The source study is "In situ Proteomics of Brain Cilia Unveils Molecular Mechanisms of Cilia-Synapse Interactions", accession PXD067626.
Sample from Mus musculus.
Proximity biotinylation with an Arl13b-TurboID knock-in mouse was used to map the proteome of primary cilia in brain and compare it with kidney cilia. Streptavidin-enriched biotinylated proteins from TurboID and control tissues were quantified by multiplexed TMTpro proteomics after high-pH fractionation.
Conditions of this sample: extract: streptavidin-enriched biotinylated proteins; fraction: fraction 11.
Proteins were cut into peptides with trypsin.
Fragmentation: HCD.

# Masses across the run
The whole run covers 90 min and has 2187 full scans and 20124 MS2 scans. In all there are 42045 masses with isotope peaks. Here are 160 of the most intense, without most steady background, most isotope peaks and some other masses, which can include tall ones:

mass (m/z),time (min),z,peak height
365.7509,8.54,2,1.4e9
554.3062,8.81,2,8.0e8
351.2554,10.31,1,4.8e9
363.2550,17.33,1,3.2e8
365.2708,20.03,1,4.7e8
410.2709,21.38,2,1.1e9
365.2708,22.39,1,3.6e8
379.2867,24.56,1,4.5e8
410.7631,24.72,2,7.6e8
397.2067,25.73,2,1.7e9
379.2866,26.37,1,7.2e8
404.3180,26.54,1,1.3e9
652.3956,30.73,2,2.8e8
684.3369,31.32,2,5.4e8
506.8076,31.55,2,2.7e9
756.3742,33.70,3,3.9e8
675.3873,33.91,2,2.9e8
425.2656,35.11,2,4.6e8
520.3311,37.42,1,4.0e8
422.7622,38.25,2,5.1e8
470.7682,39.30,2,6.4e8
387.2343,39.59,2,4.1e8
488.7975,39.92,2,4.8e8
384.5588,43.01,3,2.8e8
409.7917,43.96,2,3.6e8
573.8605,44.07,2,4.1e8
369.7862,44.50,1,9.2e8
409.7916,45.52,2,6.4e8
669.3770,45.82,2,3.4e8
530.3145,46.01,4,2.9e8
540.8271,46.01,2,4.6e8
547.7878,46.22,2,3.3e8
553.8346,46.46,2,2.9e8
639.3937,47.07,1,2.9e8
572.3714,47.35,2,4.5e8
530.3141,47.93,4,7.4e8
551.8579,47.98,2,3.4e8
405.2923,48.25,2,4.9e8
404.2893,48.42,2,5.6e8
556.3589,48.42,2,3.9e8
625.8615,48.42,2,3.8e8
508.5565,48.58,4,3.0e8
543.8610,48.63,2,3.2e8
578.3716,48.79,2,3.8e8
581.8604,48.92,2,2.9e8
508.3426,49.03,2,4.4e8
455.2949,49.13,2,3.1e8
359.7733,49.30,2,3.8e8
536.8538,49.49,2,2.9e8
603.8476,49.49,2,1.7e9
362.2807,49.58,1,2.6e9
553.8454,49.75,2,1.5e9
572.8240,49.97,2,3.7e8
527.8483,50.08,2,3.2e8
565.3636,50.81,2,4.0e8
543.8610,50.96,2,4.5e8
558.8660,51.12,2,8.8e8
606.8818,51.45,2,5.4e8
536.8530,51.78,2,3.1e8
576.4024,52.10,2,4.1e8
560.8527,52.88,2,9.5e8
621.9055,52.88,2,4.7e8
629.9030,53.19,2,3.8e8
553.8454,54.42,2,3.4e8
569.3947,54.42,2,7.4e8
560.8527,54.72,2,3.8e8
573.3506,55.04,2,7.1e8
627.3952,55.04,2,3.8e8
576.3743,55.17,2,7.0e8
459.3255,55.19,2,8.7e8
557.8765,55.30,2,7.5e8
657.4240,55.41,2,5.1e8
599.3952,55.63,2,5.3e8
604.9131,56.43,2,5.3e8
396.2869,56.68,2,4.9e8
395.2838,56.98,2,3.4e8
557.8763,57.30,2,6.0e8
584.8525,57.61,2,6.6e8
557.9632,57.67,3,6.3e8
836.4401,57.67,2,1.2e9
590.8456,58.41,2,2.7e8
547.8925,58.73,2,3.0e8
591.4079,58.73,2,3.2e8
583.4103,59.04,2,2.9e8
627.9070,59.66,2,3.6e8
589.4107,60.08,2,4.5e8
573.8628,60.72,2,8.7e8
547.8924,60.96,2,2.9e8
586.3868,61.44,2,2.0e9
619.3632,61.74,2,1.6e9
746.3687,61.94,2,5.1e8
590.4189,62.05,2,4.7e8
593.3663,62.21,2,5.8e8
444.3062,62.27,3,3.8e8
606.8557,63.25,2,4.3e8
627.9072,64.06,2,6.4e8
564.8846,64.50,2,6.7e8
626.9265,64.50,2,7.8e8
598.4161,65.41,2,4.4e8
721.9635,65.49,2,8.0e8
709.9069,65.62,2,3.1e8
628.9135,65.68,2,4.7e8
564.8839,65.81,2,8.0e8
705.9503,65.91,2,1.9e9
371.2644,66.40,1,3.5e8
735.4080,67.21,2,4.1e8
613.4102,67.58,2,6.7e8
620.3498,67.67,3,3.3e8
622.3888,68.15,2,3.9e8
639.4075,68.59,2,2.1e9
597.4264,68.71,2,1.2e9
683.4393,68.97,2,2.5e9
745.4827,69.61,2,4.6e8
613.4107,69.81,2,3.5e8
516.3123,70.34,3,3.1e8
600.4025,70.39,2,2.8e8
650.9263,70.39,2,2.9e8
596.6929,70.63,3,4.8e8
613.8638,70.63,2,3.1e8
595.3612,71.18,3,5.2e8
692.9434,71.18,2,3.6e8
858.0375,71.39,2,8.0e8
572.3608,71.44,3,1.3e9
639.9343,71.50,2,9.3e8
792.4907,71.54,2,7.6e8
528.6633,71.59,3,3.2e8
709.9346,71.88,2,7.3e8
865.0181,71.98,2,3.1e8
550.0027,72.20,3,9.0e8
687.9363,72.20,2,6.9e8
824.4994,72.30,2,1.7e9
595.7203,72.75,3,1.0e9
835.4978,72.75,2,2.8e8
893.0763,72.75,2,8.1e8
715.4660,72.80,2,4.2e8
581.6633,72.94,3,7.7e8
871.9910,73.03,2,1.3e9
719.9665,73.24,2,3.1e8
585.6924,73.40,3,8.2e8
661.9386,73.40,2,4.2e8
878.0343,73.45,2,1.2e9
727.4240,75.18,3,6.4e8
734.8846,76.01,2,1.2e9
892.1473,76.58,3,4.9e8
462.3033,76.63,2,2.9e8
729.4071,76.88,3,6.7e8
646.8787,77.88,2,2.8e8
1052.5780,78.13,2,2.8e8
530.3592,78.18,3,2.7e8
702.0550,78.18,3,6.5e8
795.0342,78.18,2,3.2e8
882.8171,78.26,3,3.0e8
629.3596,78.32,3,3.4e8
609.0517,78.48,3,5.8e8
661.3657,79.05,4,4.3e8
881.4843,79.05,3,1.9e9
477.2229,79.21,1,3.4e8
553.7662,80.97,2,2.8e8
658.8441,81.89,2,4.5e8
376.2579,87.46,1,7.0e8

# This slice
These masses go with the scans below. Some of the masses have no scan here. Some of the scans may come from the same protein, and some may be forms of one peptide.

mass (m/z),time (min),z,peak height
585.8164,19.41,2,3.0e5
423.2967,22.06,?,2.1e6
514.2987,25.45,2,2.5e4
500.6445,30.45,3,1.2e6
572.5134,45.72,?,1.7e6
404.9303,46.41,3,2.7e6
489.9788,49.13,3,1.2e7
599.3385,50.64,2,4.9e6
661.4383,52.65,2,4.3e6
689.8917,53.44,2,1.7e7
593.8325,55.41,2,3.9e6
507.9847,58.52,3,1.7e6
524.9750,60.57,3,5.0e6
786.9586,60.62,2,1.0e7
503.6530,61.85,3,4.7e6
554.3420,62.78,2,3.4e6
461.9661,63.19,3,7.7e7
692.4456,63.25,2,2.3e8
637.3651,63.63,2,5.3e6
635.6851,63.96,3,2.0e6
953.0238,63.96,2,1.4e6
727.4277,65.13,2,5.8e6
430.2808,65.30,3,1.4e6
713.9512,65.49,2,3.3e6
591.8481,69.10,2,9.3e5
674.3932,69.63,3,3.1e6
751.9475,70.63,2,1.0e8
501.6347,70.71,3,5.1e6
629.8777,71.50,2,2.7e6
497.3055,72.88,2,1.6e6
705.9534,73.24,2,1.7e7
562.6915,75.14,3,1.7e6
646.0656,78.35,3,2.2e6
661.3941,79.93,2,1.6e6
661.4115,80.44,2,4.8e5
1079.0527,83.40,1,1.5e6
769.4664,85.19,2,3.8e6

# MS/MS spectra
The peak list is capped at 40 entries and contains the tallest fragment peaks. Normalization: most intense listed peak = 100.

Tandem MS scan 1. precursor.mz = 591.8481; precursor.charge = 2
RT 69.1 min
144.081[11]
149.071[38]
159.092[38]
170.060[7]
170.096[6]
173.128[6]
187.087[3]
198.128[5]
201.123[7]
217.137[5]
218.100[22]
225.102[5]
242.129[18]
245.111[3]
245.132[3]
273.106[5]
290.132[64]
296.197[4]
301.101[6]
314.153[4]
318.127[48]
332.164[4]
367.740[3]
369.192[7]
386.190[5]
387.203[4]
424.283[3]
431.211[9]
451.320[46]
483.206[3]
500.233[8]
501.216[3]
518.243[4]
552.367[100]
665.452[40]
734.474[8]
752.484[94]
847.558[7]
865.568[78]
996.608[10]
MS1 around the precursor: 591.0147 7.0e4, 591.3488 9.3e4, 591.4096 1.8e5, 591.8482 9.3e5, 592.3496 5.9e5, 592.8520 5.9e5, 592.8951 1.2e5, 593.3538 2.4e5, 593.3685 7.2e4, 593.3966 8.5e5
Annotated peaks: y1 451.32; y2 552.37; y3 665.45; y4 752.48; y5 865.57; y6 996.61; b2 318.13; b3 431.21; b4 518.24; y4-18 734.47; y4-18^2+ 367.74; y5-18 847.56; y5-18^2+ 424.28; b4-18 500.23; a2 290.13; LS-28 internal 173.13; LS internal 201.12; ML-28 internal 217.14; ML internal 245.13; MLS-18 internal 314.15; MLS internal 332.16; Imm-W 159.09
Putative IDs:
- WMLSLTK(+304.21) (very strong, 99%)
Protein: 2',3'-cyclic-nucleotide 3'-phosphodiesterase (Cnp, P16330)

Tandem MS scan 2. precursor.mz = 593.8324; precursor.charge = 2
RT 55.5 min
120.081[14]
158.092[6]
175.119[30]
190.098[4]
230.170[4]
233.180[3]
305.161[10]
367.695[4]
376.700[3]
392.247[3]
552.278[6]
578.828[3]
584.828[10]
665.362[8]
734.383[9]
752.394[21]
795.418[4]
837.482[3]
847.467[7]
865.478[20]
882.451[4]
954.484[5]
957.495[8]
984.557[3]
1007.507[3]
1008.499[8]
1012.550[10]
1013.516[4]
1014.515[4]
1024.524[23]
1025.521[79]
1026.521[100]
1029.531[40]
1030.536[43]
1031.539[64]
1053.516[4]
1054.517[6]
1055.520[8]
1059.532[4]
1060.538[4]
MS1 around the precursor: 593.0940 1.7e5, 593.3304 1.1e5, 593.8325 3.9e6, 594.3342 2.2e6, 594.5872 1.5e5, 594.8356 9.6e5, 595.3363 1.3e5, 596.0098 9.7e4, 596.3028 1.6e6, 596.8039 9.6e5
Annotated peaks: y1 175.12; y6 795.42; b1 392.25; b2 552.28; b3 665.36; b4 752.39; b5 865.48; b6 1012.55; y1-17 158.09; y2-17 305.16; b4-18 734.38; b5-18 847.47; a5 837.48; a6 984.56; parent-18^2+ 584.83; Imm-F 120.08
Putative IDs:
- (+304.21)-SC(+57.02)LSLFR (very strong, 99%)
Protein: Nck-associated protein 1 (Nckap1, P28660) (or a close relative)

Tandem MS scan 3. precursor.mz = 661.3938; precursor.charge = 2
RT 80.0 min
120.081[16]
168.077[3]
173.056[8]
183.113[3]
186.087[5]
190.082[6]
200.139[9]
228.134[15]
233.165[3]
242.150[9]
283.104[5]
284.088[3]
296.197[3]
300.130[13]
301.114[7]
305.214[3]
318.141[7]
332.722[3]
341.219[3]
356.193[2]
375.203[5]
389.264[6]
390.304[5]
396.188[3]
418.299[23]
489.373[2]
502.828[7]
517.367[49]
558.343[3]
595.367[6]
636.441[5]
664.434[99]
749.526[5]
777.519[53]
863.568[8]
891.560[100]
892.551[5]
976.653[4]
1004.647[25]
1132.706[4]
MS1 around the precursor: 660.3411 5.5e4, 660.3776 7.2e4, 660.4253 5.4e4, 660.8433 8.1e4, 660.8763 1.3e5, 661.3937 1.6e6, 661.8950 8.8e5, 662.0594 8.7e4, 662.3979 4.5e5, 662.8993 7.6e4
Annotated peaks: y2 190.08; y3 318.14; b1 418.30; b2 517.37; b3 664.43; b4 777.52; b5 891.56; b6 1004.65; b7 1132.71; y2-17 173.06; y3-18 300.13; y3-17 301.11; a1 390.30; a2 489.37; a3 636.44; a4 749.53; a5 863.57; a6 976.65; QG internal 186.09; LN-28 internal 200.14; LN internal 228.13; LQ internal 242.15; LNL internal 341.22; NLQ internal 356.19; FLN internal 375.20; Imm-F 120.08; intact tag 305.21
Putative IDs:
- (+304.21)-LVFLNLQGN (very strong, 99%)
Protein: Geranylgeranyl transferase type-2 subunit alpha (Rabggta, Q9JHK4)

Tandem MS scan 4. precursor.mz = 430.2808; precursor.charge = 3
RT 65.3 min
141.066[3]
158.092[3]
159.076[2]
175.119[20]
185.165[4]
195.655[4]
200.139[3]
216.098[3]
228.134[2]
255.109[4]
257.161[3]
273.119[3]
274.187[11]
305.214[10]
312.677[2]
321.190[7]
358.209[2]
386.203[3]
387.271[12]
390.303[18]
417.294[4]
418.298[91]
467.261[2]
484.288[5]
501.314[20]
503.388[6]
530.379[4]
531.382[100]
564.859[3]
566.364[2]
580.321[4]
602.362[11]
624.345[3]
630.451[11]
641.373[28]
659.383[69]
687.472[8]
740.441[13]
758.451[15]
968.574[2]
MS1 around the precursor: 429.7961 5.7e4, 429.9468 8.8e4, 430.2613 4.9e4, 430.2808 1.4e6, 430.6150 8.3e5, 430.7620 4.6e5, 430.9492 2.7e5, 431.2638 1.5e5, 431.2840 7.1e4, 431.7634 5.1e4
Annotated peaks: y1 175.12; y2 274.19; y3 387.27; y4 501.31; y5 602.36; y6 659.38; y7 758.45; b1 418.30; b2 531.38; b3 630.45; b4 687.47; y1-17 158.09; y2-17 257.16; y4-17 484.29; y6-18 641.37; y6-18^2+ 321.19; y7-18 740.44; a1 390.30; a2 503.39; GT-18 internal 141.07; GT internal 159.08; NL-28 internal 200.14; TN internal 216.10; NL internal 228.13; GTN-18 internal 255.11; GTN internal 273.12; GTNL internal 386.20; intact tag 305.21
Putative IDs:
- (+304.21)-ILVGTNLVR (very strong, 99%)
Protein: Vacuolar protein sorting-associated protein 35 (Vps35, Q9EQH3)

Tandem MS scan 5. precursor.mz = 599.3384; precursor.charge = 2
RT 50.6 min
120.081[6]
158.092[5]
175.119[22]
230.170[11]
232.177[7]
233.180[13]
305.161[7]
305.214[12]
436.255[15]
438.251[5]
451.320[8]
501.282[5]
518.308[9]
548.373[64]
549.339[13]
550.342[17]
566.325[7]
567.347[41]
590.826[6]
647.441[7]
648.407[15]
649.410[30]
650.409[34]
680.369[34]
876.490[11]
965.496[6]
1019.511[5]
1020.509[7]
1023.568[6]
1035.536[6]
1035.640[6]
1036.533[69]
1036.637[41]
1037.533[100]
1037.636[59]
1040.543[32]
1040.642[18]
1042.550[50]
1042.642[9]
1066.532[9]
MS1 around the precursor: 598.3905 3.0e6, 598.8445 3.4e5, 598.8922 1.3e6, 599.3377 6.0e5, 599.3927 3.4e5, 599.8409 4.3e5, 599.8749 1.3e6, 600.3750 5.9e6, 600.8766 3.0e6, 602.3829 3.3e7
Annotated peaks: y1 175.12; y4 518.31; b2 566.33; b3 680.37; b5 876.49; y1-17 158.09; y2-17 305.16; y4-17 501.28; parent-17^2+ 590.83; Imm-F 120.08; intact tag 305.21
Putative IDs:
- (+304.21)-FNNPVFR (strong, 90%)
Protein: E3 ubiquitin-protein ligase RNF31 (Rnf31, Q924T7)

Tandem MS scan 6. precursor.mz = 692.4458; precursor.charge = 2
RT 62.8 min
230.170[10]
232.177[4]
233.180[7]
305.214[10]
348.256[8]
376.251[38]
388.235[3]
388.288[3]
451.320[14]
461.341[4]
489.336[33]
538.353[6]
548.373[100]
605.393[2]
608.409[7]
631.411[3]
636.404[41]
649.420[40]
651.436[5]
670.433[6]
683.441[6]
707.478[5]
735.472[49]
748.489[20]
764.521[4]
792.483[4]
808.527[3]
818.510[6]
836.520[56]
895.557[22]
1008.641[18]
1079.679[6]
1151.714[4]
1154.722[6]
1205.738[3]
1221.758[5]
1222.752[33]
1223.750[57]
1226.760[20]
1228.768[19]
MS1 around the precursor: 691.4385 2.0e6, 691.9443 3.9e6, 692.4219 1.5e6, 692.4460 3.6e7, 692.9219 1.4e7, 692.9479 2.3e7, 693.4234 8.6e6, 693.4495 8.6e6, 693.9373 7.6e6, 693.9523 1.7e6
Annotated peaks: y1 451.32; y2 548.37; y3 649.42; y4 748.49; y5 895.56; y6 1008.64; b1 376.25; b2 489.34; b3 636.40; b4 735.47; b5 836.52; y3-18 631.41; b5-18 818.51; a1 348.26; a2 461.34; a3 608.41; a4 707.48; a5 808.53; parent-18^2+ 683.44; intact tag 305.21
Putative IDs:
- (+304.21)-ALFVTPK(+304.21) (very strong, 99%)
Protein: 2',3'-cyclic-nucleotide 3'-phosphodiesterase (Cnp, P16330)

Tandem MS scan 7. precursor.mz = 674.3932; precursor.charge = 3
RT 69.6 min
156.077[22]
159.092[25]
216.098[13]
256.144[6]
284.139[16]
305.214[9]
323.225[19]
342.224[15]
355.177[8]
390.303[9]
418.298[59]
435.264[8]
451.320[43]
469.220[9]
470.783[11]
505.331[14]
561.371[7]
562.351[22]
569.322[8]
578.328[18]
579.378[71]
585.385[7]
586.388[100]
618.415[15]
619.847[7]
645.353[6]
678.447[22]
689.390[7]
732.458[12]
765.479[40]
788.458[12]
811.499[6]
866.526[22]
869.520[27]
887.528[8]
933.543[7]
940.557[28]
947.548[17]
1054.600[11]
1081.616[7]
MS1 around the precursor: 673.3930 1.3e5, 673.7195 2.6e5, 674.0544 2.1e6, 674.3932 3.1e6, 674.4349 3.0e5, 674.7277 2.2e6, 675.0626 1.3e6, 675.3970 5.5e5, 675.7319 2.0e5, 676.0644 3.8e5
Annotated peaks: y1 451.32; y2 579.38; y3 678.45; y4 765.48; y5 866.53; y7 1081.62; b1 418.30; b3 586.39; b5 869.52; b6 940.56; b7 1054.60; y2-18 561.37; y2-17 562.35; a1 390.30; NT internal 216.10; PW-28 internal 256.14; PW internal 284.14; APW internal 355.18; PWAN internal 469.22; Imm-W 159.09; intact tag 305.21
Putative IDs:
- (+304.21)-IPAPWANTTSVQK(+304.21) (very strong, 99%)
Protein: PI-PLC X domain-containing protein 2 (Plcxd2, B2RXA1)

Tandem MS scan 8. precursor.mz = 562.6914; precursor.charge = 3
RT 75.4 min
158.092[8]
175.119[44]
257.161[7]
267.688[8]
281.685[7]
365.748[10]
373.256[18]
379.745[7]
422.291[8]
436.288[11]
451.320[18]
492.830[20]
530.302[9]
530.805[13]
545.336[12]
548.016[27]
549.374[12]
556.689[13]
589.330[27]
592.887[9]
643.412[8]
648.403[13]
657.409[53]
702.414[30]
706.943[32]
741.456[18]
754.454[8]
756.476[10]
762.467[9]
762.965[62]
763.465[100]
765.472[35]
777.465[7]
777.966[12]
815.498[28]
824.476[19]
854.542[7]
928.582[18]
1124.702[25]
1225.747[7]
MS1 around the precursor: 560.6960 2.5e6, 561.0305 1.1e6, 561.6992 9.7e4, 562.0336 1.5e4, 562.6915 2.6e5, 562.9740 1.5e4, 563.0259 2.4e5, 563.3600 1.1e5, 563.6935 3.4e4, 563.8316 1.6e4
Annotated peaks: y1 175.12; y3 373.26; y5 589.33; y6 702.41; y7 815.50; y8 928.58; y10 1124.70; y11 1225.75; b2^2+ 281.69; b4^2+ 379.75; b5^2+ 436.29; b6^2+ 492.83; b7^2+ 549.37; b8^2+ 592.89; b9^2+ 657.41; b10^2+ 706.94; b11^2+ 756.48; y1-17 158.09; y2-17 257.16; b2-17 545.34; b4-17 741.46; b5-17 854.54; b9-18^2+ 648.40; parent-18^3+ 556.69
Putative IDs:
- (+304.21)-RTPVILISEVVR (very strong, 99%)
Protein: Huntingtin (Htt, P42859)

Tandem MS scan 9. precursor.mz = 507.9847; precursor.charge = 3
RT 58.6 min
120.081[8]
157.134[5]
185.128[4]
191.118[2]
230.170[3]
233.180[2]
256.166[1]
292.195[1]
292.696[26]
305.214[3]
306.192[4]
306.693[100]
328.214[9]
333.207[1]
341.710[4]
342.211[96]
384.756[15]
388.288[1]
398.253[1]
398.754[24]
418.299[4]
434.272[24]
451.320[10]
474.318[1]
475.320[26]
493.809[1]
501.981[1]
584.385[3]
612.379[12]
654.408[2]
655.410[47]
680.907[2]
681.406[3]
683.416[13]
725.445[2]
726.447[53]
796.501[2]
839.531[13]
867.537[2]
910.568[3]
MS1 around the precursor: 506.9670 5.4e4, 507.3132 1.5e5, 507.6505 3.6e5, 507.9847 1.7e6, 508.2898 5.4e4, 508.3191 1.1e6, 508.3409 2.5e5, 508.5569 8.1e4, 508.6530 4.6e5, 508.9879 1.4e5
Annotated peaks: y1 451.32; y3 655.41; y4 726.45; y5 839.53; y6 910.57; b1 418.30; b2 475.32; b3 612.38; b3^2+ 306.69; b4 683.42; b4^2+ 342.21; b5 796.50; b5^2+ 398.75; b6 867.54; b6^2+ 434.27; b4-18^2+ 333.21; a3 584.39; parent-18^3+ 501.98; AI-28 internal 157.13; AI internal 185.13; AIA internal 256.17; Imm-F 120.08; intact tag 305.21
Putative IDs:
- (+304.21)-LGHAIAFGK(+304.21) (very strong, 99%)
Protein: Lanosterol 14-alpha demethylase (Cyp51a1, Q8K0C4)

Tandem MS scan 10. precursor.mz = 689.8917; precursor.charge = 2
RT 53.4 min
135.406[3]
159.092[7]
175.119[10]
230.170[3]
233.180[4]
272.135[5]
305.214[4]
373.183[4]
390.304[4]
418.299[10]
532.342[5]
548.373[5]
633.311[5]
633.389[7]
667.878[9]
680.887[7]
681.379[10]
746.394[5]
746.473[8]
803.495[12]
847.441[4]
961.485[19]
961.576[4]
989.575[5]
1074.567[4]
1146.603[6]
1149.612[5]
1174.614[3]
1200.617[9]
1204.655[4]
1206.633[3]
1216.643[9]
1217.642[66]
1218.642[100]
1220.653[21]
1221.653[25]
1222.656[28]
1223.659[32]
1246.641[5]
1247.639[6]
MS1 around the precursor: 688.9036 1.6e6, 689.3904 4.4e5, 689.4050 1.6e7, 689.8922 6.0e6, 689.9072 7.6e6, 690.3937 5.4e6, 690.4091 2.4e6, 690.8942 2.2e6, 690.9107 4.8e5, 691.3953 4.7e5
Annotated peaks: y1 175.12; y5 633.31; y6 746.39; y7 847.44; y8 961.49; b1 418.30; b2 532.34; b3 633.39; b4 746.47; b5 803.50; b6 989.58; b8 1204.66; y2-17 272.14; y3-17 373.18; a1 390.30; a6 961.58; parent-18^2+ 680.89; parent-17^2+ 681.38; Imm-W 159.09; intact tag 305.21
Putative IDs:
- (+304.21)-INTLGWTNR (very strong, 99%)
Protein: Huntingtin (Htt, P42859)

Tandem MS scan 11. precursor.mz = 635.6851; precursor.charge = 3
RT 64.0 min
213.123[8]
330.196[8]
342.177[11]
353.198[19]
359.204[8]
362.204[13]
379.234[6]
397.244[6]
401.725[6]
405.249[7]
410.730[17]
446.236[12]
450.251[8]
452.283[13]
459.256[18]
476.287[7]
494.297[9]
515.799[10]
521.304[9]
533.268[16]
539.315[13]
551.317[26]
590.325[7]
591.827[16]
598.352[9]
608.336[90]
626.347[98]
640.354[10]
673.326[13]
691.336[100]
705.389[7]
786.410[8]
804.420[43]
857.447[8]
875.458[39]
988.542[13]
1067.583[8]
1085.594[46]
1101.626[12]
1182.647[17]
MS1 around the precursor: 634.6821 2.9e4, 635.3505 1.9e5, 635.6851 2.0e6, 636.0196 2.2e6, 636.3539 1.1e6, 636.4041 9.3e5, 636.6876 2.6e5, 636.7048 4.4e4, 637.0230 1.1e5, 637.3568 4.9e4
Annotated peaks: y3 359.20; y4 446.24; y5 533.27; y7 691.34; y8 804.42; y9 875.46; y10 988.54; y11 1085.59; y12 1182.65; y12^2+ 591.83; y13^2+ 640.35; b1 452.28; b2 539.32; b3 626.35; b8 1101.63; y3-17 342.18; y7-18 673.33; y8-18 786.41; y9-18 857.45; y11-18 1067.58; b2-18 521.30; b3-18 608.34; b4-18 705.39; a3 598.35; PPLA internal 379.23; PPPL internal 405.25; PPPLA internal 476.29
Putative IDs:
- (+304.21)-FSSPPPLAIGTSSPSR (very strong, 99%)
Protein: Ras-specific guanine nucleotide-releasing factor 1 (Rasgrf1, P27671)

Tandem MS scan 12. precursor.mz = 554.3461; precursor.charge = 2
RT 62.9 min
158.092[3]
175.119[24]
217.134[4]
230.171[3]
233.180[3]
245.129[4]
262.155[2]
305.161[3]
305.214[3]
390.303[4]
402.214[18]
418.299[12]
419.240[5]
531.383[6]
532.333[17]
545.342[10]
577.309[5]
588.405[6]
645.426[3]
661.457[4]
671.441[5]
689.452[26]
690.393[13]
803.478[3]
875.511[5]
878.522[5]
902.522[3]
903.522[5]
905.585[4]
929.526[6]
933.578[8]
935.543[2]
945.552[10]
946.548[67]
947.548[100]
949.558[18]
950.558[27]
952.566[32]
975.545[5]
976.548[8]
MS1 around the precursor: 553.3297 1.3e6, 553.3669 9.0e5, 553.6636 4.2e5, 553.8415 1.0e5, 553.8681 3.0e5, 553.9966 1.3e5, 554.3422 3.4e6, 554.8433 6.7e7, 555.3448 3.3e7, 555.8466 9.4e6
Annotated peaks: y1 175.12; y3 419.24; y5 577.31; y6 690.39; b1 418.30; b2 531.38; b3 588.41; b4 689.45; b6 933.58; y1-17 158.09; y2-17 305.16; y3-17 402.21; b4-18 671.44; a1 390.30; a4 661.46; a6 905.59; parent-18^2+ 545.34; intact tag 305.21
Putative IDs:
- (+304.21)-LLGTPFR (strong, 95%)
Protein: Huntingtin (Htt, P42859) (or a close relative)

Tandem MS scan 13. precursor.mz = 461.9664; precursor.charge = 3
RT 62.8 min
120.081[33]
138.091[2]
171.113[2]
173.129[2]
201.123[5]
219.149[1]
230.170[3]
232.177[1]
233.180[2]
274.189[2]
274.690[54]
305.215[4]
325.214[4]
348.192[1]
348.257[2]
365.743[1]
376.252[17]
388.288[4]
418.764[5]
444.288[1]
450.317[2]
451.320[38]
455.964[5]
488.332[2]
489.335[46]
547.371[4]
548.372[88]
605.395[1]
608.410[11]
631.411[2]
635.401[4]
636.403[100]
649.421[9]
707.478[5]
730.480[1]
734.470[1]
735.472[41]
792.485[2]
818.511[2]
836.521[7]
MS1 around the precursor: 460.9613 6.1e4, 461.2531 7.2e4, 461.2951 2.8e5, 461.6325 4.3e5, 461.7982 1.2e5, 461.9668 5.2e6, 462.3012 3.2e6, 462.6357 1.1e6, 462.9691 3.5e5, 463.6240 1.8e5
The same neutral mass as scan 6, in a different charge state and at about the same time. The peaks in common include that scan's b1, b2, b3, b4, b5, y1, y2 and y3.
Annotated peaks: y1 451.32; y2 548.37; y2^2+ 274.69; y3 649.42; y3^2+ 325.21; b1 376.25; b2 489.34; b3 636.40; b4 735.47; b5 836.52; y3-18 631.41; y4-18 730.48; y4-18^2+ 365.74; b5-18 818.51; a1 348.26; a3 608.41; a4 707.48; parent-18^3+ 455.96; VT-28 internal 173.13; VT internal 201.12; FVT internal 348.19; Imm-F 120.08; intact tag 305.22
Putative IDs:
- (+304.21)-ALFVTPK(+304.21) (very strong, 99%)
Protein: 2',3'-cyclic-nucleotide 3'-phosphodiesterase (Cnp, P16330)

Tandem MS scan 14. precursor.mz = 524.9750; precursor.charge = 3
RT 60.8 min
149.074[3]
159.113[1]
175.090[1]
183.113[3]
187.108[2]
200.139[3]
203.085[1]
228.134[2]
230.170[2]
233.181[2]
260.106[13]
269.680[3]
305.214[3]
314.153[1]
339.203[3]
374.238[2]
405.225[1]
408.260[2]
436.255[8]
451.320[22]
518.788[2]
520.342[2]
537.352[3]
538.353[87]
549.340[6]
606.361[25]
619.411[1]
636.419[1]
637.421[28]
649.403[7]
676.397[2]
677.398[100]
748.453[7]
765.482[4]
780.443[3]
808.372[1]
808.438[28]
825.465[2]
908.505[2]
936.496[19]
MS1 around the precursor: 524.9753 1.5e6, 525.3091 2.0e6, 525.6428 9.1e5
Annotated peaks: y1 451.32; y2 538.35; y2^2+ 269.68; y3 637.42; y4 765.48; b1 436.26; b2 549.34; b3 606.36; b4 677.40; b5 808.44; b6 936.50; y2-18 520.34; y3-18 619.41; y4-17 748.45; y4-18^2+ 374.24; a1 408.26; a4 649.40; a5 780.44; a6 908.51; VS-28 internal 159.11; AM-28 internal 175.09; VS internal 187.11; QV-28 internal 200.14; AM internal 203.09; QV internal 228.13; MQ internal 260.11; intact tag 305.21
Putative IDs:
- (+304.21)-MLGAMQVSK(+304.21) (very strong, 99%)
Protein: Succinyl-CoA:3-ketoacid coenzyme A transferase 1, mitochondrial (Oxct1, Q9D0K2)

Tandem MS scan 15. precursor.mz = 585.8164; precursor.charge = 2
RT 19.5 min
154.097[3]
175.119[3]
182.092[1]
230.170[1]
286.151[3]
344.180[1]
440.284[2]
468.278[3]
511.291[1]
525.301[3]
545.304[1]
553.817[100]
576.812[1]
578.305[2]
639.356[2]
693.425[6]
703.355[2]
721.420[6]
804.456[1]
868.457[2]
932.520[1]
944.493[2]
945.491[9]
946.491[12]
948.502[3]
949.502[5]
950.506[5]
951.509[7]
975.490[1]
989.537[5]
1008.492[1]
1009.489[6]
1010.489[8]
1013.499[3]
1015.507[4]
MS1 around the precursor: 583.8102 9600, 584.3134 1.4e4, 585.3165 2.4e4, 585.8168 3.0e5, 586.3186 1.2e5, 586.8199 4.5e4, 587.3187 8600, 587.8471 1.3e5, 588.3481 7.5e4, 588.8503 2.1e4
Annotated peaks: y1 175.12; y6 703.36; b1 468.28; b2 525.30; b4 721.42; b5 868.46; y2-17 286.15; y6-64 639.36; b5-64 804.46; b6-64 932.52; a1 440.28; a4 693.43; parent-64^2+ 553.82; parent-18^2+ 576.81
Putative IDs:
- (+304.21)-YGPVM(+15.99)QR (strong, 90%)
Protein: Nck-associated protein 1 (Nckap1, P28660)

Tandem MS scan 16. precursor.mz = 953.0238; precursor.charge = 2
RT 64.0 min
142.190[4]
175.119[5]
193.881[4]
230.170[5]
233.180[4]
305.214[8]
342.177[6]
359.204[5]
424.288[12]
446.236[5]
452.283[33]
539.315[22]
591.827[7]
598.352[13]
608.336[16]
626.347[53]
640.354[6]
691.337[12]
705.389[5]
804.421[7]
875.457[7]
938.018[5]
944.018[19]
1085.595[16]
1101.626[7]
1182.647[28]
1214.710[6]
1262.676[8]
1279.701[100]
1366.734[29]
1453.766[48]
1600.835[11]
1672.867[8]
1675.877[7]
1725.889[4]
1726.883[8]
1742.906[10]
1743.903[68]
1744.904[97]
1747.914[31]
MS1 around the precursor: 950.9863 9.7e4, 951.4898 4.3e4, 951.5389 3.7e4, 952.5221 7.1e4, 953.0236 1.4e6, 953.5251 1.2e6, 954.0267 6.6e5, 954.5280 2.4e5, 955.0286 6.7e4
The same neutral mass as scan 11, in a different charge state and at about the same time. Recurring here: scan 11's y4, y7, y8, y9, y11, y12, y12^2+ and y13^2+.
Annotated peaks: y1 175.12; y3 359.20; y4 446.24; y7 691.34; y8 804.42; y9 875.46; y11 1085.60; y12 1182.65; y12^2+ 591.83; y13 1279.70; y13^2+ 640.35; y14 1366.73; y15 1453.77; b1 452.28; b2 539.32; b3 626.35; b8 1101.63; b9 1214.71; y3-17 342.18; y13-17 1262.68; b3-18 608.34; b4-18 705.39; a1 424.29; a3 598.35; parent-18^2+ 944.02; intact tag 305.21
Putative IDs:
- (+304.21)-FSSPPPLAIGTSSPSR (very strong, 99%)
Protein: Ras-specific guanine nucleotide-releasing factor 1 (Rasgrf1, P27671)

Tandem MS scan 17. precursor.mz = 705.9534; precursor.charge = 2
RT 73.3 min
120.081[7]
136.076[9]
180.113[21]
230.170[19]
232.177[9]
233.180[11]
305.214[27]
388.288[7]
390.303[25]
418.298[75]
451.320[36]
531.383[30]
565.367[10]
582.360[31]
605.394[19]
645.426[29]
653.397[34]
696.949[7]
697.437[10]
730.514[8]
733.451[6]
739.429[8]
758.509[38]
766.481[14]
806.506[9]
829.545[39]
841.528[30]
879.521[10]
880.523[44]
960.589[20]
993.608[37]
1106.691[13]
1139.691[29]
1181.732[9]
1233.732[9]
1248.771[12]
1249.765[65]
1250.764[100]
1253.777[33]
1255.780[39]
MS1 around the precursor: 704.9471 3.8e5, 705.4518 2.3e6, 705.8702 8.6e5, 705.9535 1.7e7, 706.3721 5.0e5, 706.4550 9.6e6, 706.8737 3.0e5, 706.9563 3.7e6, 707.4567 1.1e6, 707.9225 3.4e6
Annotated peaks: y1 451.32; y2 582.36; y3 653.40; y4 766.48; y5 880.52; y6 993.61; b1 418.30; b2 531.38; b3 645.43; b4 758.51; b5 829.55; b6 960.59; a1 390.30; a4 730.51; parent-18^2+ 696.95; parent-17^2+ 697.44; intact tag 305.21
Putative IDs:
- (+304.21)-LINLAMK(+304.21) (very strong, 99%)
Protein: Vacuolar protein sorting-associated protein 35 (Vps35, Q9EQH3)

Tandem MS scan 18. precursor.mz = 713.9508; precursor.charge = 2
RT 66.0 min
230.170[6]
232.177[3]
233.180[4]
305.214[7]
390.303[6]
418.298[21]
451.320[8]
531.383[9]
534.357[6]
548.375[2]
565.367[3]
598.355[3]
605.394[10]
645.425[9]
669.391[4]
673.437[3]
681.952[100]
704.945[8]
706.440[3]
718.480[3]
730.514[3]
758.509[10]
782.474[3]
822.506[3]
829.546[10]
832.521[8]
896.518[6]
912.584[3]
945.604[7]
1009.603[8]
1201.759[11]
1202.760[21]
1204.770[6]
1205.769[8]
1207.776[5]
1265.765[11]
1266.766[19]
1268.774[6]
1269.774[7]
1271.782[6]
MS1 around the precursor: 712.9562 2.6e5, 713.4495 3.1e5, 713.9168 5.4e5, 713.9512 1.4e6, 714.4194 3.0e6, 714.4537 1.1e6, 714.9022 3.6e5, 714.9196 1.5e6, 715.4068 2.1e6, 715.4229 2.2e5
Against scan 17, this peptide measures about 15.99 Da heavier. The peaks in common include that scan's b1, b2, b3, b4, b5 and y1. Moved by the same mass: scan 17's y2 to 598.36, y3 to 669.39, y4 to 782.47, y5 to 896.52, y6 to 1009.60.
Annotated peaks: y1 451.32; y2 598.36; y3 669.39; y4 782.47; y5 896.52; y6 1009.60; b1 418.30; b2 531.38; b3 645.43; b4 758.51; b5 829.55; y2-64 534.36; y3-64 605.39; y4-64 718.48; y5-64 832.52; y6-64 945.60; b6-64 912.58; a1 390.30; a4 730.51; parent-64^2+ 681.95; parent-18^2+ 704.95; intact tag 305.21
Putative IDs:
- (+304.21)-LINLAM(+15.99)K(+304.21) (very strong, 99%)
Protein: Vacuolar protein sorting-associated protein 35 (Vps35, Q9EQH3)

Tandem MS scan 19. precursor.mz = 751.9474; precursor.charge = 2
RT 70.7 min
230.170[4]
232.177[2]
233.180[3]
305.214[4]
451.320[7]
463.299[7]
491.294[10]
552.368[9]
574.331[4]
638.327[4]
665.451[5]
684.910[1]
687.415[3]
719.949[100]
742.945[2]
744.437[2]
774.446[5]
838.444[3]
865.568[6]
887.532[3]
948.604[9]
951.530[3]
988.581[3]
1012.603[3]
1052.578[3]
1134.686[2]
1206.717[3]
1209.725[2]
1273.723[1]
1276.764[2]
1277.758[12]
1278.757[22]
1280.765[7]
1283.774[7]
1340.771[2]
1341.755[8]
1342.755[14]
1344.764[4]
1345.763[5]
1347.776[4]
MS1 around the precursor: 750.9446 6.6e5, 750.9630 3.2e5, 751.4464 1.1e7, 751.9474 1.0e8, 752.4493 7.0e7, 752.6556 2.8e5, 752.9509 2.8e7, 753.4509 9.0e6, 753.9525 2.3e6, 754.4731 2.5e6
Compared with scan 1, the neutral mass is about 320.20 Da heavier. Shared peaks include scan 1's y1, y2, y3 and y5. Shifted by that mass: that scan's b2 to 638.33, b4 to 838.44.
Annotated peaks: y1 451.32; y2 552.37; y3 665.45; y5 865.57; y6 1012.60; b1 491.29; b2 638.33; b4 838.44; b5 951.53; b6 1052.58; y6-64 948.60; b2-64 574.33; b3-64 687.42; b4-64 774.45; b5-64 887.53; b6-64 988.58; a1 463.30; parent-64^2+ 719.95; parent-18^2+ 742.95; intact tag 305.21
Putative IDs:
- (+304.21)-WM(+15.99)LSLTK(+304.21) (very strong, 99%)
Protein: 2',3'-cyclic-nucleotide 3'-phosphodiesterase (Cnp, P16330)

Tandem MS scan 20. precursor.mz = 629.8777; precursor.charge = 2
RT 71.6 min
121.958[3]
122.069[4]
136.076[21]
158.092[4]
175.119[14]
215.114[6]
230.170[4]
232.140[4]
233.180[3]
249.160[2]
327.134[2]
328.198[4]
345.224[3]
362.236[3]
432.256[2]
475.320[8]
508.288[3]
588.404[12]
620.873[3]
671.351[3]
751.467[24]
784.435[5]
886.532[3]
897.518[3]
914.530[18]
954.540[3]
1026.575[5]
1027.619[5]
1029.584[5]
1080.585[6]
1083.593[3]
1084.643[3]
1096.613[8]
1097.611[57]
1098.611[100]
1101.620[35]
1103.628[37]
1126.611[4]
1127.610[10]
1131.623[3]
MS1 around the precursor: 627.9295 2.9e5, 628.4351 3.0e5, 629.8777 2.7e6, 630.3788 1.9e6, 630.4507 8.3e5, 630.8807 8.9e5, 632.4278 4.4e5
Annotated peaks: y1 175.12; y2 232.14; y3 345.22; y4 508.29; y5 671.35; y6 784.44; y7 897.52; b1 362.24; b2 475.32; b3 588.40; b4 751.47; b5 914.53; b6 1027.62; b7 1084.64; y1-17 158.09; y2-17 215.11; y3-17 328.20; a5 886.53; parent-18^2+ 620.87; Imm-Y 136.08
Putative IDs:
- (+304.21)-GILYYIGR (very strong, 99%)
Protein: Melanoma-associated antigen E1 (Magee1, Q6PCZ4)

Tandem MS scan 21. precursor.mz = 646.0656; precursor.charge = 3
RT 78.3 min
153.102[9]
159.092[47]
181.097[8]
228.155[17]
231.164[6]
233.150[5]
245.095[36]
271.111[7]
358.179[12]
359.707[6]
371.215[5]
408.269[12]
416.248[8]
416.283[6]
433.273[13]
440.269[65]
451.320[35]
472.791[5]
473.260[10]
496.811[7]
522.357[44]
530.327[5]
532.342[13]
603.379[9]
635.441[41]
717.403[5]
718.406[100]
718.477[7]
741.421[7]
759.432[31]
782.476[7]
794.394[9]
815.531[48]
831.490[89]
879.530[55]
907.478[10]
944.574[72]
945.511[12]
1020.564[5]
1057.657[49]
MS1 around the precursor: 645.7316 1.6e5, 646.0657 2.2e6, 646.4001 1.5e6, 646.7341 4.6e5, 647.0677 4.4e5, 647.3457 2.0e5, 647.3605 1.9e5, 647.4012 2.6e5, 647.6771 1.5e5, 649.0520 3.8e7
Annotated peaks: y1 451.32; y2 522.36; y3 635.44; y4 782.48; y5 879.53; y5^2+ 440.27; y6^2+ 496.81; b1 433.27; b2 532.34; b3 603.38; b4 718.41; b5 831.49; b6 944.57; b7 1057.66; y4-64 718.48; y5-64 815.53; y5-64^2+ 408.27; PM(+15.99) internal 245.10; LPM(+15.99) internal 358.18
Putative IDs:
- (+304.21)-QVADIILPM(+15.99)LAK(+304.21) (very strong, 99%)
Protein: Huntingtin (Htt, P42859)

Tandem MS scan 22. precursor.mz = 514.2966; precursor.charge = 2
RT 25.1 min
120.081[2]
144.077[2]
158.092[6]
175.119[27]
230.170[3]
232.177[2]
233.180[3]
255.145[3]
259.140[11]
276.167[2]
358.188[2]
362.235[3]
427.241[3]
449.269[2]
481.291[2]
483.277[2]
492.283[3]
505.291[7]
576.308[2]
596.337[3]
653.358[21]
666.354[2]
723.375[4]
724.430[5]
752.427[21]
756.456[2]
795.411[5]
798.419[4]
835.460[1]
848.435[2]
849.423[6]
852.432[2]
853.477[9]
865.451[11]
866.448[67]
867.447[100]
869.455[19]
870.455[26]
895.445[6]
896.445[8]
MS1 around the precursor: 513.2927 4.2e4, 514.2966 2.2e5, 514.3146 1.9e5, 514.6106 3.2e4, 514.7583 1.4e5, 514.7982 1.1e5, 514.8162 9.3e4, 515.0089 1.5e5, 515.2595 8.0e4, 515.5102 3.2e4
Annotated peaks: y1 175.12; y2 276.17; y6 666.35; b1 362.24; b2 449.27; b3 596.34; b4 653.36; b5 752.43; b6 853.48; y1-17 158.09; y2-17 259.14; b6-18 835.46; a5 724.43; parent-18^2+ 505.29; Imm-F 120.08
Putative IDs:
- (+304.21)-GSFGVTR (very strong, 99%)
Protein: Huntingtin (Htt, P42859)

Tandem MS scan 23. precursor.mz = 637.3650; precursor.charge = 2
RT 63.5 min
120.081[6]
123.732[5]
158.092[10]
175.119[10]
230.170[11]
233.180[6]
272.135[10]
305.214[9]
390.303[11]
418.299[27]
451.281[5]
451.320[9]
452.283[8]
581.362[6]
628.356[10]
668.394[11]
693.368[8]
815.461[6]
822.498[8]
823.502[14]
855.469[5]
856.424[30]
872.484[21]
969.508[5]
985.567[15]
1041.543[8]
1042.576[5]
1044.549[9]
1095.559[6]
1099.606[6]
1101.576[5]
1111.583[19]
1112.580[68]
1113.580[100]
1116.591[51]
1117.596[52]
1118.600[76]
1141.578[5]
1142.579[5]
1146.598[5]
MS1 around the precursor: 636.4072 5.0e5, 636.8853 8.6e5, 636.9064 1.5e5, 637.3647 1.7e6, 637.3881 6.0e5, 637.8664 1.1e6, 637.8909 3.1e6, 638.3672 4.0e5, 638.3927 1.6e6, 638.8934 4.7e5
Annotated peaks: y1 175.12; y7 693.37; y8 856.42; b1 418.30; b2 581.36; b3 668.39; b4 815.46; b5 872.48; b6 985.57; b8 1099.61; y1-17 158.09; y3-17 272.14; a1 390.30; parent-18^2+ 628.36; Imm-F 120.08; intact tag 305.21
Putative IDs:
- (+304.21)-IYSFGLGGR (very strong, 99%)
Protein: Sortilin (Sort1, Q6PHU5)

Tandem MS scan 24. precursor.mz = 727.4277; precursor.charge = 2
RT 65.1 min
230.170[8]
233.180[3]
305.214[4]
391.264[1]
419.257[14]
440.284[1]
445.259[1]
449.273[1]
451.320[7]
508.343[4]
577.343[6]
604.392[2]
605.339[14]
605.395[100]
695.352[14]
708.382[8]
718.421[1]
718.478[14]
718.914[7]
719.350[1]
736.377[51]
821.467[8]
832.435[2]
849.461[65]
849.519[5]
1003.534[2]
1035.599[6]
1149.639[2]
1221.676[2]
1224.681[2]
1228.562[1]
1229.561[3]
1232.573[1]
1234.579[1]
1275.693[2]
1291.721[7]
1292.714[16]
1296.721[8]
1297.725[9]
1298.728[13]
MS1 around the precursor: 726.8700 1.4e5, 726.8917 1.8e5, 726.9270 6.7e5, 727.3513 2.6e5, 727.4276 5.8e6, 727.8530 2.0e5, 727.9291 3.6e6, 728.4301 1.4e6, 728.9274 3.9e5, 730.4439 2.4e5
Annotated peaks: y1 451.32; y2 508.34; y3 605.40; y4 718.48; y5 849.52; y6 1035.60; b1 419.26; b2 605.34; b3 736.38; b4 849.46; b6 1003.53; b3-17 719.35; b4-17 832.44; a1 391.26; a2 577.34; a3 708.38; a4 821.47; parent-18^2+ 718.42; parent-17^2+ 718.91; intact tag 305.21
Putative IDs:
- (+304.21)-NWMIPGK(+304.21) (very strong, 99%)
Protein: Succinyl-CoA:3-ketoacid coenzyme A transferase 1, mitochondrial (Oxct1, Q9D0K2)

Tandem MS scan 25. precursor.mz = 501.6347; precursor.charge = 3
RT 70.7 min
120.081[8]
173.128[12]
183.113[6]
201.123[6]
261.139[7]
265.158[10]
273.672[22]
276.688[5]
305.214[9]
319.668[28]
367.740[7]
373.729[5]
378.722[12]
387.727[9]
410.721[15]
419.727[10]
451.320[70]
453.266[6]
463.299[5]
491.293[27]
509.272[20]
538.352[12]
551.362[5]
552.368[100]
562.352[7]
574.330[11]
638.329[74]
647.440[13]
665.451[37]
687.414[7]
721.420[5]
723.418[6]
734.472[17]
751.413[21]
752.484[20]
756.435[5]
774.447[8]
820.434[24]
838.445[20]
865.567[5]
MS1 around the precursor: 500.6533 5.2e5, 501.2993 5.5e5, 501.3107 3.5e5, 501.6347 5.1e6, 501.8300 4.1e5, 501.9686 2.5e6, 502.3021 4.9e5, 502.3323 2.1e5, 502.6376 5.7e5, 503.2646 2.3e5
Same neutral mass as scan 19, at another charge and at about the same time. The peaks in common include that scan's b1, b2, b4, y1, y2, y3 and y5.
Annotated peaks: y1 451.32; y2 552.37; y2^2+ 276.69; y3 665.45; y4 752.48; y5 865.57; b1 491.29; b2 638.33; b3 751.41; b4 838.45; y3-18 647.44; y4-18 734.47; y4-18^2+ 367.74; b2-64 574.33; b3-64 687.41; b4-64 774.45; b4-18 820.43; a1 463.30; a3 723.42; LS-28 internal 173.13; LS-18 internal 183.11; LS internal 201.12; intact tag 305.21
Putative IDs:
- (+304.21)-WM(+15.99)LSLTK(+304.21) (very strong, 99%)
Protein: 2',3'-cyclic-nucleotide 3'-phosphodiesterase (Cnp, P16330)

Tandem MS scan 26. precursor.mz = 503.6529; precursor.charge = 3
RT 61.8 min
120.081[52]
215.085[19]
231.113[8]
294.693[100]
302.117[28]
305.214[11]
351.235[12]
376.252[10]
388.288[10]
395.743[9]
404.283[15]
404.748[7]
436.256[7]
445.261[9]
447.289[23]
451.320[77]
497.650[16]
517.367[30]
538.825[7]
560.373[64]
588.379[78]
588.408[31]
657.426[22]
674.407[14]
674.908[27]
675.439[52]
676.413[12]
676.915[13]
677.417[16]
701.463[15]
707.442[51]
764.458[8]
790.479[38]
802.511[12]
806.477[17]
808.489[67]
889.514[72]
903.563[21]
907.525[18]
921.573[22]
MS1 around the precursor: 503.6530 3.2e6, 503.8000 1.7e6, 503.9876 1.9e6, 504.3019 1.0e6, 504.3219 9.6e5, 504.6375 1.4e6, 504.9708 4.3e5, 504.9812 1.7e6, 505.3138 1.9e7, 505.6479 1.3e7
Annotated peaks: y1 451.32; y2 588.38; y2^2+ 294.69; y3 701.46; y3^2+ 351.24; y4 802.51; b1 376.25; b2 447.29; b3 560.37; b4 707.44; b5 808.49; b6 921.57; b5-18 790.48; b6-18 903.56; parent-18^3+ 497.65; Imm-F 120.08; intact tag 305.21
Putative IDs:
- (+304.21)-AALFTIHK(+304.21) (very strong, 99%)
Protein: Nck-associated protein 1 (Nckap1, P28660)

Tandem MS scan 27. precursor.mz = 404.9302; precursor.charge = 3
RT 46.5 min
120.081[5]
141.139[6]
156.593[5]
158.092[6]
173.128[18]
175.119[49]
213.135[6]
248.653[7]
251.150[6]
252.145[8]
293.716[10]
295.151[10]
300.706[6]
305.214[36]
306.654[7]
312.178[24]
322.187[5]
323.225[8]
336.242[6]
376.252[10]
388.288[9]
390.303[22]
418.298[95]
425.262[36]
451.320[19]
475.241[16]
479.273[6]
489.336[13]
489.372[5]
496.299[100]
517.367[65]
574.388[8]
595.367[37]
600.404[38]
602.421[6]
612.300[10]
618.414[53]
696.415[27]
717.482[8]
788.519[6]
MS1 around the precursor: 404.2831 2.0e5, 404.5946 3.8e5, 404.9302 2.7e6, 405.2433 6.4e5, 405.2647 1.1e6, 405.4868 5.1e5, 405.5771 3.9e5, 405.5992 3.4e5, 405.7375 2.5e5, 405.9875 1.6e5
Annotated peaks: y1 175.12; y2 312.18; y2^2+ 156.59; y3 425.26; y3^2+ 213.14; y4 496.30; y4^2+ 248.65; y5 595.37; y6 696.42; b1 418.30; b2 517.37; b3 618.41; b4 717.48; b5 788.52; y1-17 158.09; y2-17 295.15; y4-17 479.27; b3-18 600.40; a1 390.30; a2 489.37; LH internal 251.15; ALH internal 322.19; intact tag 305.21
Putative IDs:
- (+304.21)-LVTVALHR (very strong, 99%)
Protein: eEF1A lysine and N-terminal methyltransferase (Mettl13, Q91YR5)

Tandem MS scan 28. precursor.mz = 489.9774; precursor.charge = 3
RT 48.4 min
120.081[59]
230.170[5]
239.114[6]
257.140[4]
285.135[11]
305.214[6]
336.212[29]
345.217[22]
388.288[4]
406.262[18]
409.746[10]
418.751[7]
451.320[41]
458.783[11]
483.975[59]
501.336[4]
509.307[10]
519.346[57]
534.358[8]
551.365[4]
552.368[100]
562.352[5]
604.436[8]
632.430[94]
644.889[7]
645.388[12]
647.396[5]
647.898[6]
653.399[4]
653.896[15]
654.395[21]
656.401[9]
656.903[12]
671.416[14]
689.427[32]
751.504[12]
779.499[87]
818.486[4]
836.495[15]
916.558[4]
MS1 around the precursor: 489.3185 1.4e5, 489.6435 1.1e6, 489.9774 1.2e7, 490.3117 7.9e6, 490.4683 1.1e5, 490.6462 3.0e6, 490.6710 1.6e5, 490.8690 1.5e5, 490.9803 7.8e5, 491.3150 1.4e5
Annotated peaks: y1 451.32; y2 552.37; y3 689.43; y3^2+ 345.22; y4 836.50; y4^2+ 418.75; b1 406.26; b2 519.35; b3 632.43; b4 779.50; b5 916.56; b5^2+ 458.78; b6^2+ 509.31; y2-18 534.36; y3-18 671.42; y3-18^2+ 336.21; y4-18 818.49; y4-18^2+ 409.75; b2-18 501.34; a3 604.44; a4 751.50; parent-18^3+ 483.98; HT internal 239.11; FH-28 internal 257.14; FH internal 285.14; Imm-F 120.08; intact tag 305.21
Putative IDs:
- (+304.21)-TIIFHTK(+304.21) (very strong, 99%)
Protein: Nck-associated protein 1 (Nckap1, P28660)

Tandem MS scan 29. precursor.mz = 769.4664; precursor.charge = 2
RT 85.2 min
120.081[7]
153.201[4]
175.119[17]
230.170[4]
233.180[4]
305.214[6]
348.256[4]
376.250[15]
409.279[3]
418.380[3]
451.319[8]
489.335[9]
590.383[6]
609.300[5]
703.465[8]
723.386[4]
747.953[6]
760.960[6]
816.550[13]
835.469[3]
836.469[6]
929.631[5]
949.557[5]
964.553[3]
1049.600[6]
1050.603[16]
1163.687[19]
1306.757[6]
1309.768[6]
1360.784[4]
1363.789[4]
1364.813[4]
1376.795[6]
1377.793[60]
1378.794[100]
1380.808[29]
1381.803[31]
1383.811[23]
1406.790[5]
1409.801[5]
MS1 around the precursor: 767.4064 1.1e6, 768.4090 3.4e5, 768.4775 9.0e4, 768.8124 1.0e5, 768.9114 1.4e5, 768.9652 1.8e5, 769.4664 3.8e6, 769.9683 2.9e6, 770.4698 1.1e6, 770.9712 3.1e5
Annotated peaks: y1 175.12; y5 609.30; y7 835.47; y9 1049.60; b1 376.25; b2 489.34; b3 590.38; b4 703.47; b5 816.55; b6 929.63; a1 348.26; parent-17^2+ 760.96; Imm-F 120.08; intact tag 305.21
Putative IDs:
- (+304.21)-AITLIIGTFER (very strong, 99%)
Protein: Vacuolar protein sorting-associated protein 35 (Vps35, Q9EQH3)

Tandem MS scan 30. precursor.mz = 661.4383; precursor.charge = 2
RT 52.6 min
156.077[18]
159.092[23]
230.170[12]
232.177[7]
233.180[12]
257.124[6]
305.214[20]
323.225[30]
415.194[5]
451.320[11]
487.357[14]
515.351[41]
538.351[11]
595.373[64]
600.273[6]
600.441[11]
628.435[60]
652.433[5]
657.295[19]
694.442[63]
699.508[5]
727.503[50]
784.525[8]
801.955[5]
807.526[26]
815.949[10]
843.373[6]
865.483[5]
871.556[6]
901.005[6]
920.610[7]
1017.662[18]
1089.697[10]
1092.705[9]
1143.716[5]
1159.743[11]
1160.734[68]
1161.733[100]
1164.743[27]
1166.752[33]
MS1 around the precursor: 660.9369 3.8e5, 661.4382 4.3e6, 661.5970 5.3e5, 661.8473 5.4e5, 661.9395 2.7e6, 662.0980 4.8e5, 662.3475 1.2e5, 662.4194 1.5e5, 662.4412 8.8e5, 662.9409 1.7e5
Annotated peaks: y1 451.32; y2 538.35; y3 595.37; y4 694.44; y5 807.53; y6 920.61; b2 515.35; b3 628.44; b4 727.50; b5 784.53; b6 871.56; a2 487.36; a3 600.44; a4 699.51; parent-18^2+ 652.43; intact tag 305.21
Putative IDs:
- (+304.21)-PLIVGSK(+304.21) (very strong, 99%)
Protein: Geranylgeranyl transferase type-2 subunit alpha (Rabggta, Q9JHK4)

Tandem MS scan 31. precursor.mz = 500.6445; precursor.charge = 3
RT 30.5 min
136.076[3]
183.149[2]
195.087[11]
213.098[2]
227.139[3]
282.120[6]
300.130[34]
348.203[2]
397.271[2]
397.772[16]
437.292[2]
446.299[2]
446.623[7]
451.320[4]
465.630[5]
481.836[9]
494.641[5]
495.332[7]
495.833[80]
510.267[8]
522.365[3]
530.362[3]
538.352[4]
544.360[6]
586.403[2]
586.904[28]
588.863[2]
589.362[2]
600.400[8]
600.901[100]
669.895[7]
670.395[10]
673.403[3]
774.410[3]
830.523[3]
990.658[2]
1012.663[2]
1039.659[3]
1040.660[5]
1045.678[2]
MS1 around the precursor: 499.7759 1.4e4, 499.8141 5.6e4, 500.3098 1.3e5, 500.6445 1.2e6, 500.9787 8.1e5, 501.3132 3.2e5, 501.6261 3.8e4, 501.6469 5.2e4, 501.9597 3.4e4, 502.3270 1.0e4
Annotated peaks: y3 300.13; y5 510.27; b2^2+ 397.77; b3^2+ 446.30; b4 990.66; b4^2+ 495.83; b5^2+ 544.36; b6^2+ 600.90; y3-18 282.12; b3-18^2+ 437.29; parent-18^3+ 494.64; HG internal 195.09; PIH internal 348.20; K(+304.21)P internal 530.36
Putative IDs:
- (+304.21)-GK(+304.21)PVPIHGS (very strong, 98%)
Protein: 2',3'-cyclic-nucleotide 3'-phosphodiesterase (Cnp, P16330)

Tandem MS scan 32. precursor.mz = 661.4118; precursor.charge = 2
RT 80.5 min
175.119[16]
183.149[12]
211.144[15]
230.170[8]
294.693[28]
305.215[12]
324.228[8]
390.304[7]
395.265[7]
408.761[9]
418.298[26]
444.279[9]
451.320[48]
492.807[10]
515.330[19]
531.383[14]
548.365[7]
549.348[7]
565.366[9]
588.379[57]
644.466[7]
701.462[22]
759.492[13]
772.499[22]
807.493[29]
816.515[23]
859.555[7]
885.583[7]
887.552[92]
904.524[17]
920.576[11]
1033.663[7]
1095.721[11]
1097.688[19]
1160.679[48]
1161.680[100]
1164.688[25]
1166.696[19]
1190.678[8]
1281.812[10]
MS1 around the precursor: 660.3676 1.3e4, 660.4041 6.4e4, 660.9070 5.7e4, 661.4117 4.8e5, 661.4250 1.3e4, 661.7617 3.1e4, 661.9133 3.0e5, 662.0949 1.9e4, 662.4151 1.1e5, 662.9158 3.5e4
Annotated peaks: y1 175.12; y4 515.33; y7 904.52; b1 418.30; b2 565.37; b4 807.49; b5 920.58; b6 1033.66; a1 390.30; intact tag 305.22
Putative IDs:
- (+304.21)-LFIEILNR (very strong, 99%)
Protein: Vacuolar protein sorting-associated protein 35 (Vps35, Q9EQH3)

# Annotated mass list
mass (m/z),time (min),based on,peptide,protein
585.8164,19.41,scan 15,(+304.21)-YGPVM(+15.99)QR,Nckap1
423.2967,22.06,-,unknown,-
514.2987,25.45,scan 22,(+304.21)-GSFGVTR,Htt
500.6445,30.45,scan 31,(+304.21)-GK(+304.21)PVPIHGS,Cnp
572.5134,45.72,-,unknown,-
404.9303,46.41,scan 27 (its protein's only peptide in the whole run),(+304.21)-LVTVALHR,Mettl13 (rests on one peptide)
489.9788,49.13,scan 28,(+304.21)-TIIFHTK(+304.21),Nckap1
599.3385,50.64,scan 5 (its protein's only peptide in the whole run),(+304.21)-FNNPVFR,Rnf31 (rests on one peptide)
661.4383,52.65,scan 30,(+304.21)-PLIVGSK(+304.21),Rabggta
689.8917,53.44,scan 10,(+304.21)-INTLGWTNR,Htt
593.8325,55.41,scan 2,(+304.21)-SC(+57.02)LSLFR,Nckap1 (or a close relative)
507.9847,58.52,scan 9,(+304.21)-LGHAIAFGK(+304.21),Cyp51a1
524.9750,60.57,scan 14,(+304.21)-MLGAMQVSK(+304.21),Oxct1
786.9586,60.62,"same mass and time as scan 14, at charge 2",(+304.21)-MLGAMQVSK(+304.21),Oxct1
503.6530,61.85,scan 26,(+304.21)-AALFTIHK(+304.21),Nckap1
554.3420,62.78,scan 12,(+304.21)-LLGTPFR,Htt (or a close relative)
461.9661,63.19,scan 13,(+304.21)-ALFVTPK(+304.21),Cnp
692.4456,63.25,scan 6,(+304.21)-ALFVTPK(+304.21),Cnp
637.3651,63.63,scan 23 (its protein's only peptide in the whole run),(+304.21)-IYSFGLGGR,Sort1 (rests on one peptide)
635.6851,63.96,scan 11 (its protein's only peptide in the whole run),(+304.21)-FSSPPPLAIGTSSPSR,Rasgrf1 (rests on one peptide)
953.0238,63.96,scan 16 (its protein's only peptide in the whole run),(+304.21)-FSSPPPLAIGTSSPSR,Rasgrf1 (rests on one peptide)
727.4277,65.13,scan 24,(+304.21)-NWMIPGK(+304.21),Oxct1
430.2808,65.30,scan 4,(+304.21)-ILVGTNLVR,Vps35
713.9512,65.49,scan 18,(+304.21)-LINLAM(+15.99)K(+304.21),Vps35
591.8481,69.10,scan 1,WMLSLTK(+304.21),Cnp
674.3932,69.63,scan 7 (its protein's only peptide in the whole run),(+304.21)-IPAPWANTTSVQK(+304.21),Plcxd2 (rests on one peptide)
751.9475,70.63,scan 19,(+304.21)-WM(+15.99)LSLTK(+304.21),Cnp
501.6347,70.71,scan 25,(+304.21)-WM(+15.99)LSLTK(+304.21),Cnp
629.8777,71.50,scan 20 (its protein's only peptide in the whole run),(+304.21)-GILYYIGR,Magee1 (rests on one peptide)
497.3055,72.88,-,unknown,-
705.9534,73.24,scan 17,(+304.21)-LINLAMK(+304.21),Vps35
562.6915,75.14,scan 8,(+304.21)-RTPVILISEVVR,Htt
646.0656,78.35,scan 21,(+304.21)-QVADIILPM(+15.99)LAK(+304.21),Htt
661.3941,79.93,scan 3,(+304.21)-LVFLNLQGN,Rabggta
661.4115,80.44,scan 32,(+304.21)-LFIEILNR,Vps35
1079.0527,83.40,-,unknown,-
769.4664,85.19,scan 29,(+304.21)-AITLIIGTFER,Vps35

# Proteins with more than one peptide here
- Scans 1, 6, 13, 19, 25 and 31: 3 peptides of 2',3'-cyclic-nucleotide 3'-phosphodiesterase (Cnp, P16330). These scans cover residues 287-293, 379-385 and 400-408 of its 420 residues.
- Scans 2, 15, 26 and 28: 4 peptides of Nck-associated protein 1 (Nckap1, P28660). These scans cover residues 291-297, 422-428, 518-524 and 1041-1048 of its 1128 residues. 1 of the peptides could also come from a close relative.
- Scans 3 and 30: 2 peptides of Geranylgeranyl transferase type-2 subunit alpha (Rabggta, Q9JHK4). These scans cover residues 264-270 and 535-543 of its 567 residues.
- Scans 4, 17, 18, 29 and 32: 4 peptides of Vacuolar protein sorting-associated protein 35 (Vps35, Q9EQH3). These scans cover residues 218-226, 354-360, 627-637 and 719-726 of its 796 residues.
- Scans 8, 10, 12, 21 and 22: 5 peptides of Huntingtin (Htt, P42859). These scans cover residues 315-321, 1589-1600, 1975-1981, 2430-2438 and 2668-2679 of its 3119 residues. 1 of the peptides could also come from a close relative.
- Scans 14 and 24: 2 peptides of Succinyl-CoA:3-ketoacid coenzyme A transferase 1, mitochondrial (Oxct1, Q9D0K2). These scans cover residues 398-406 and 412-418 of its 520 residues.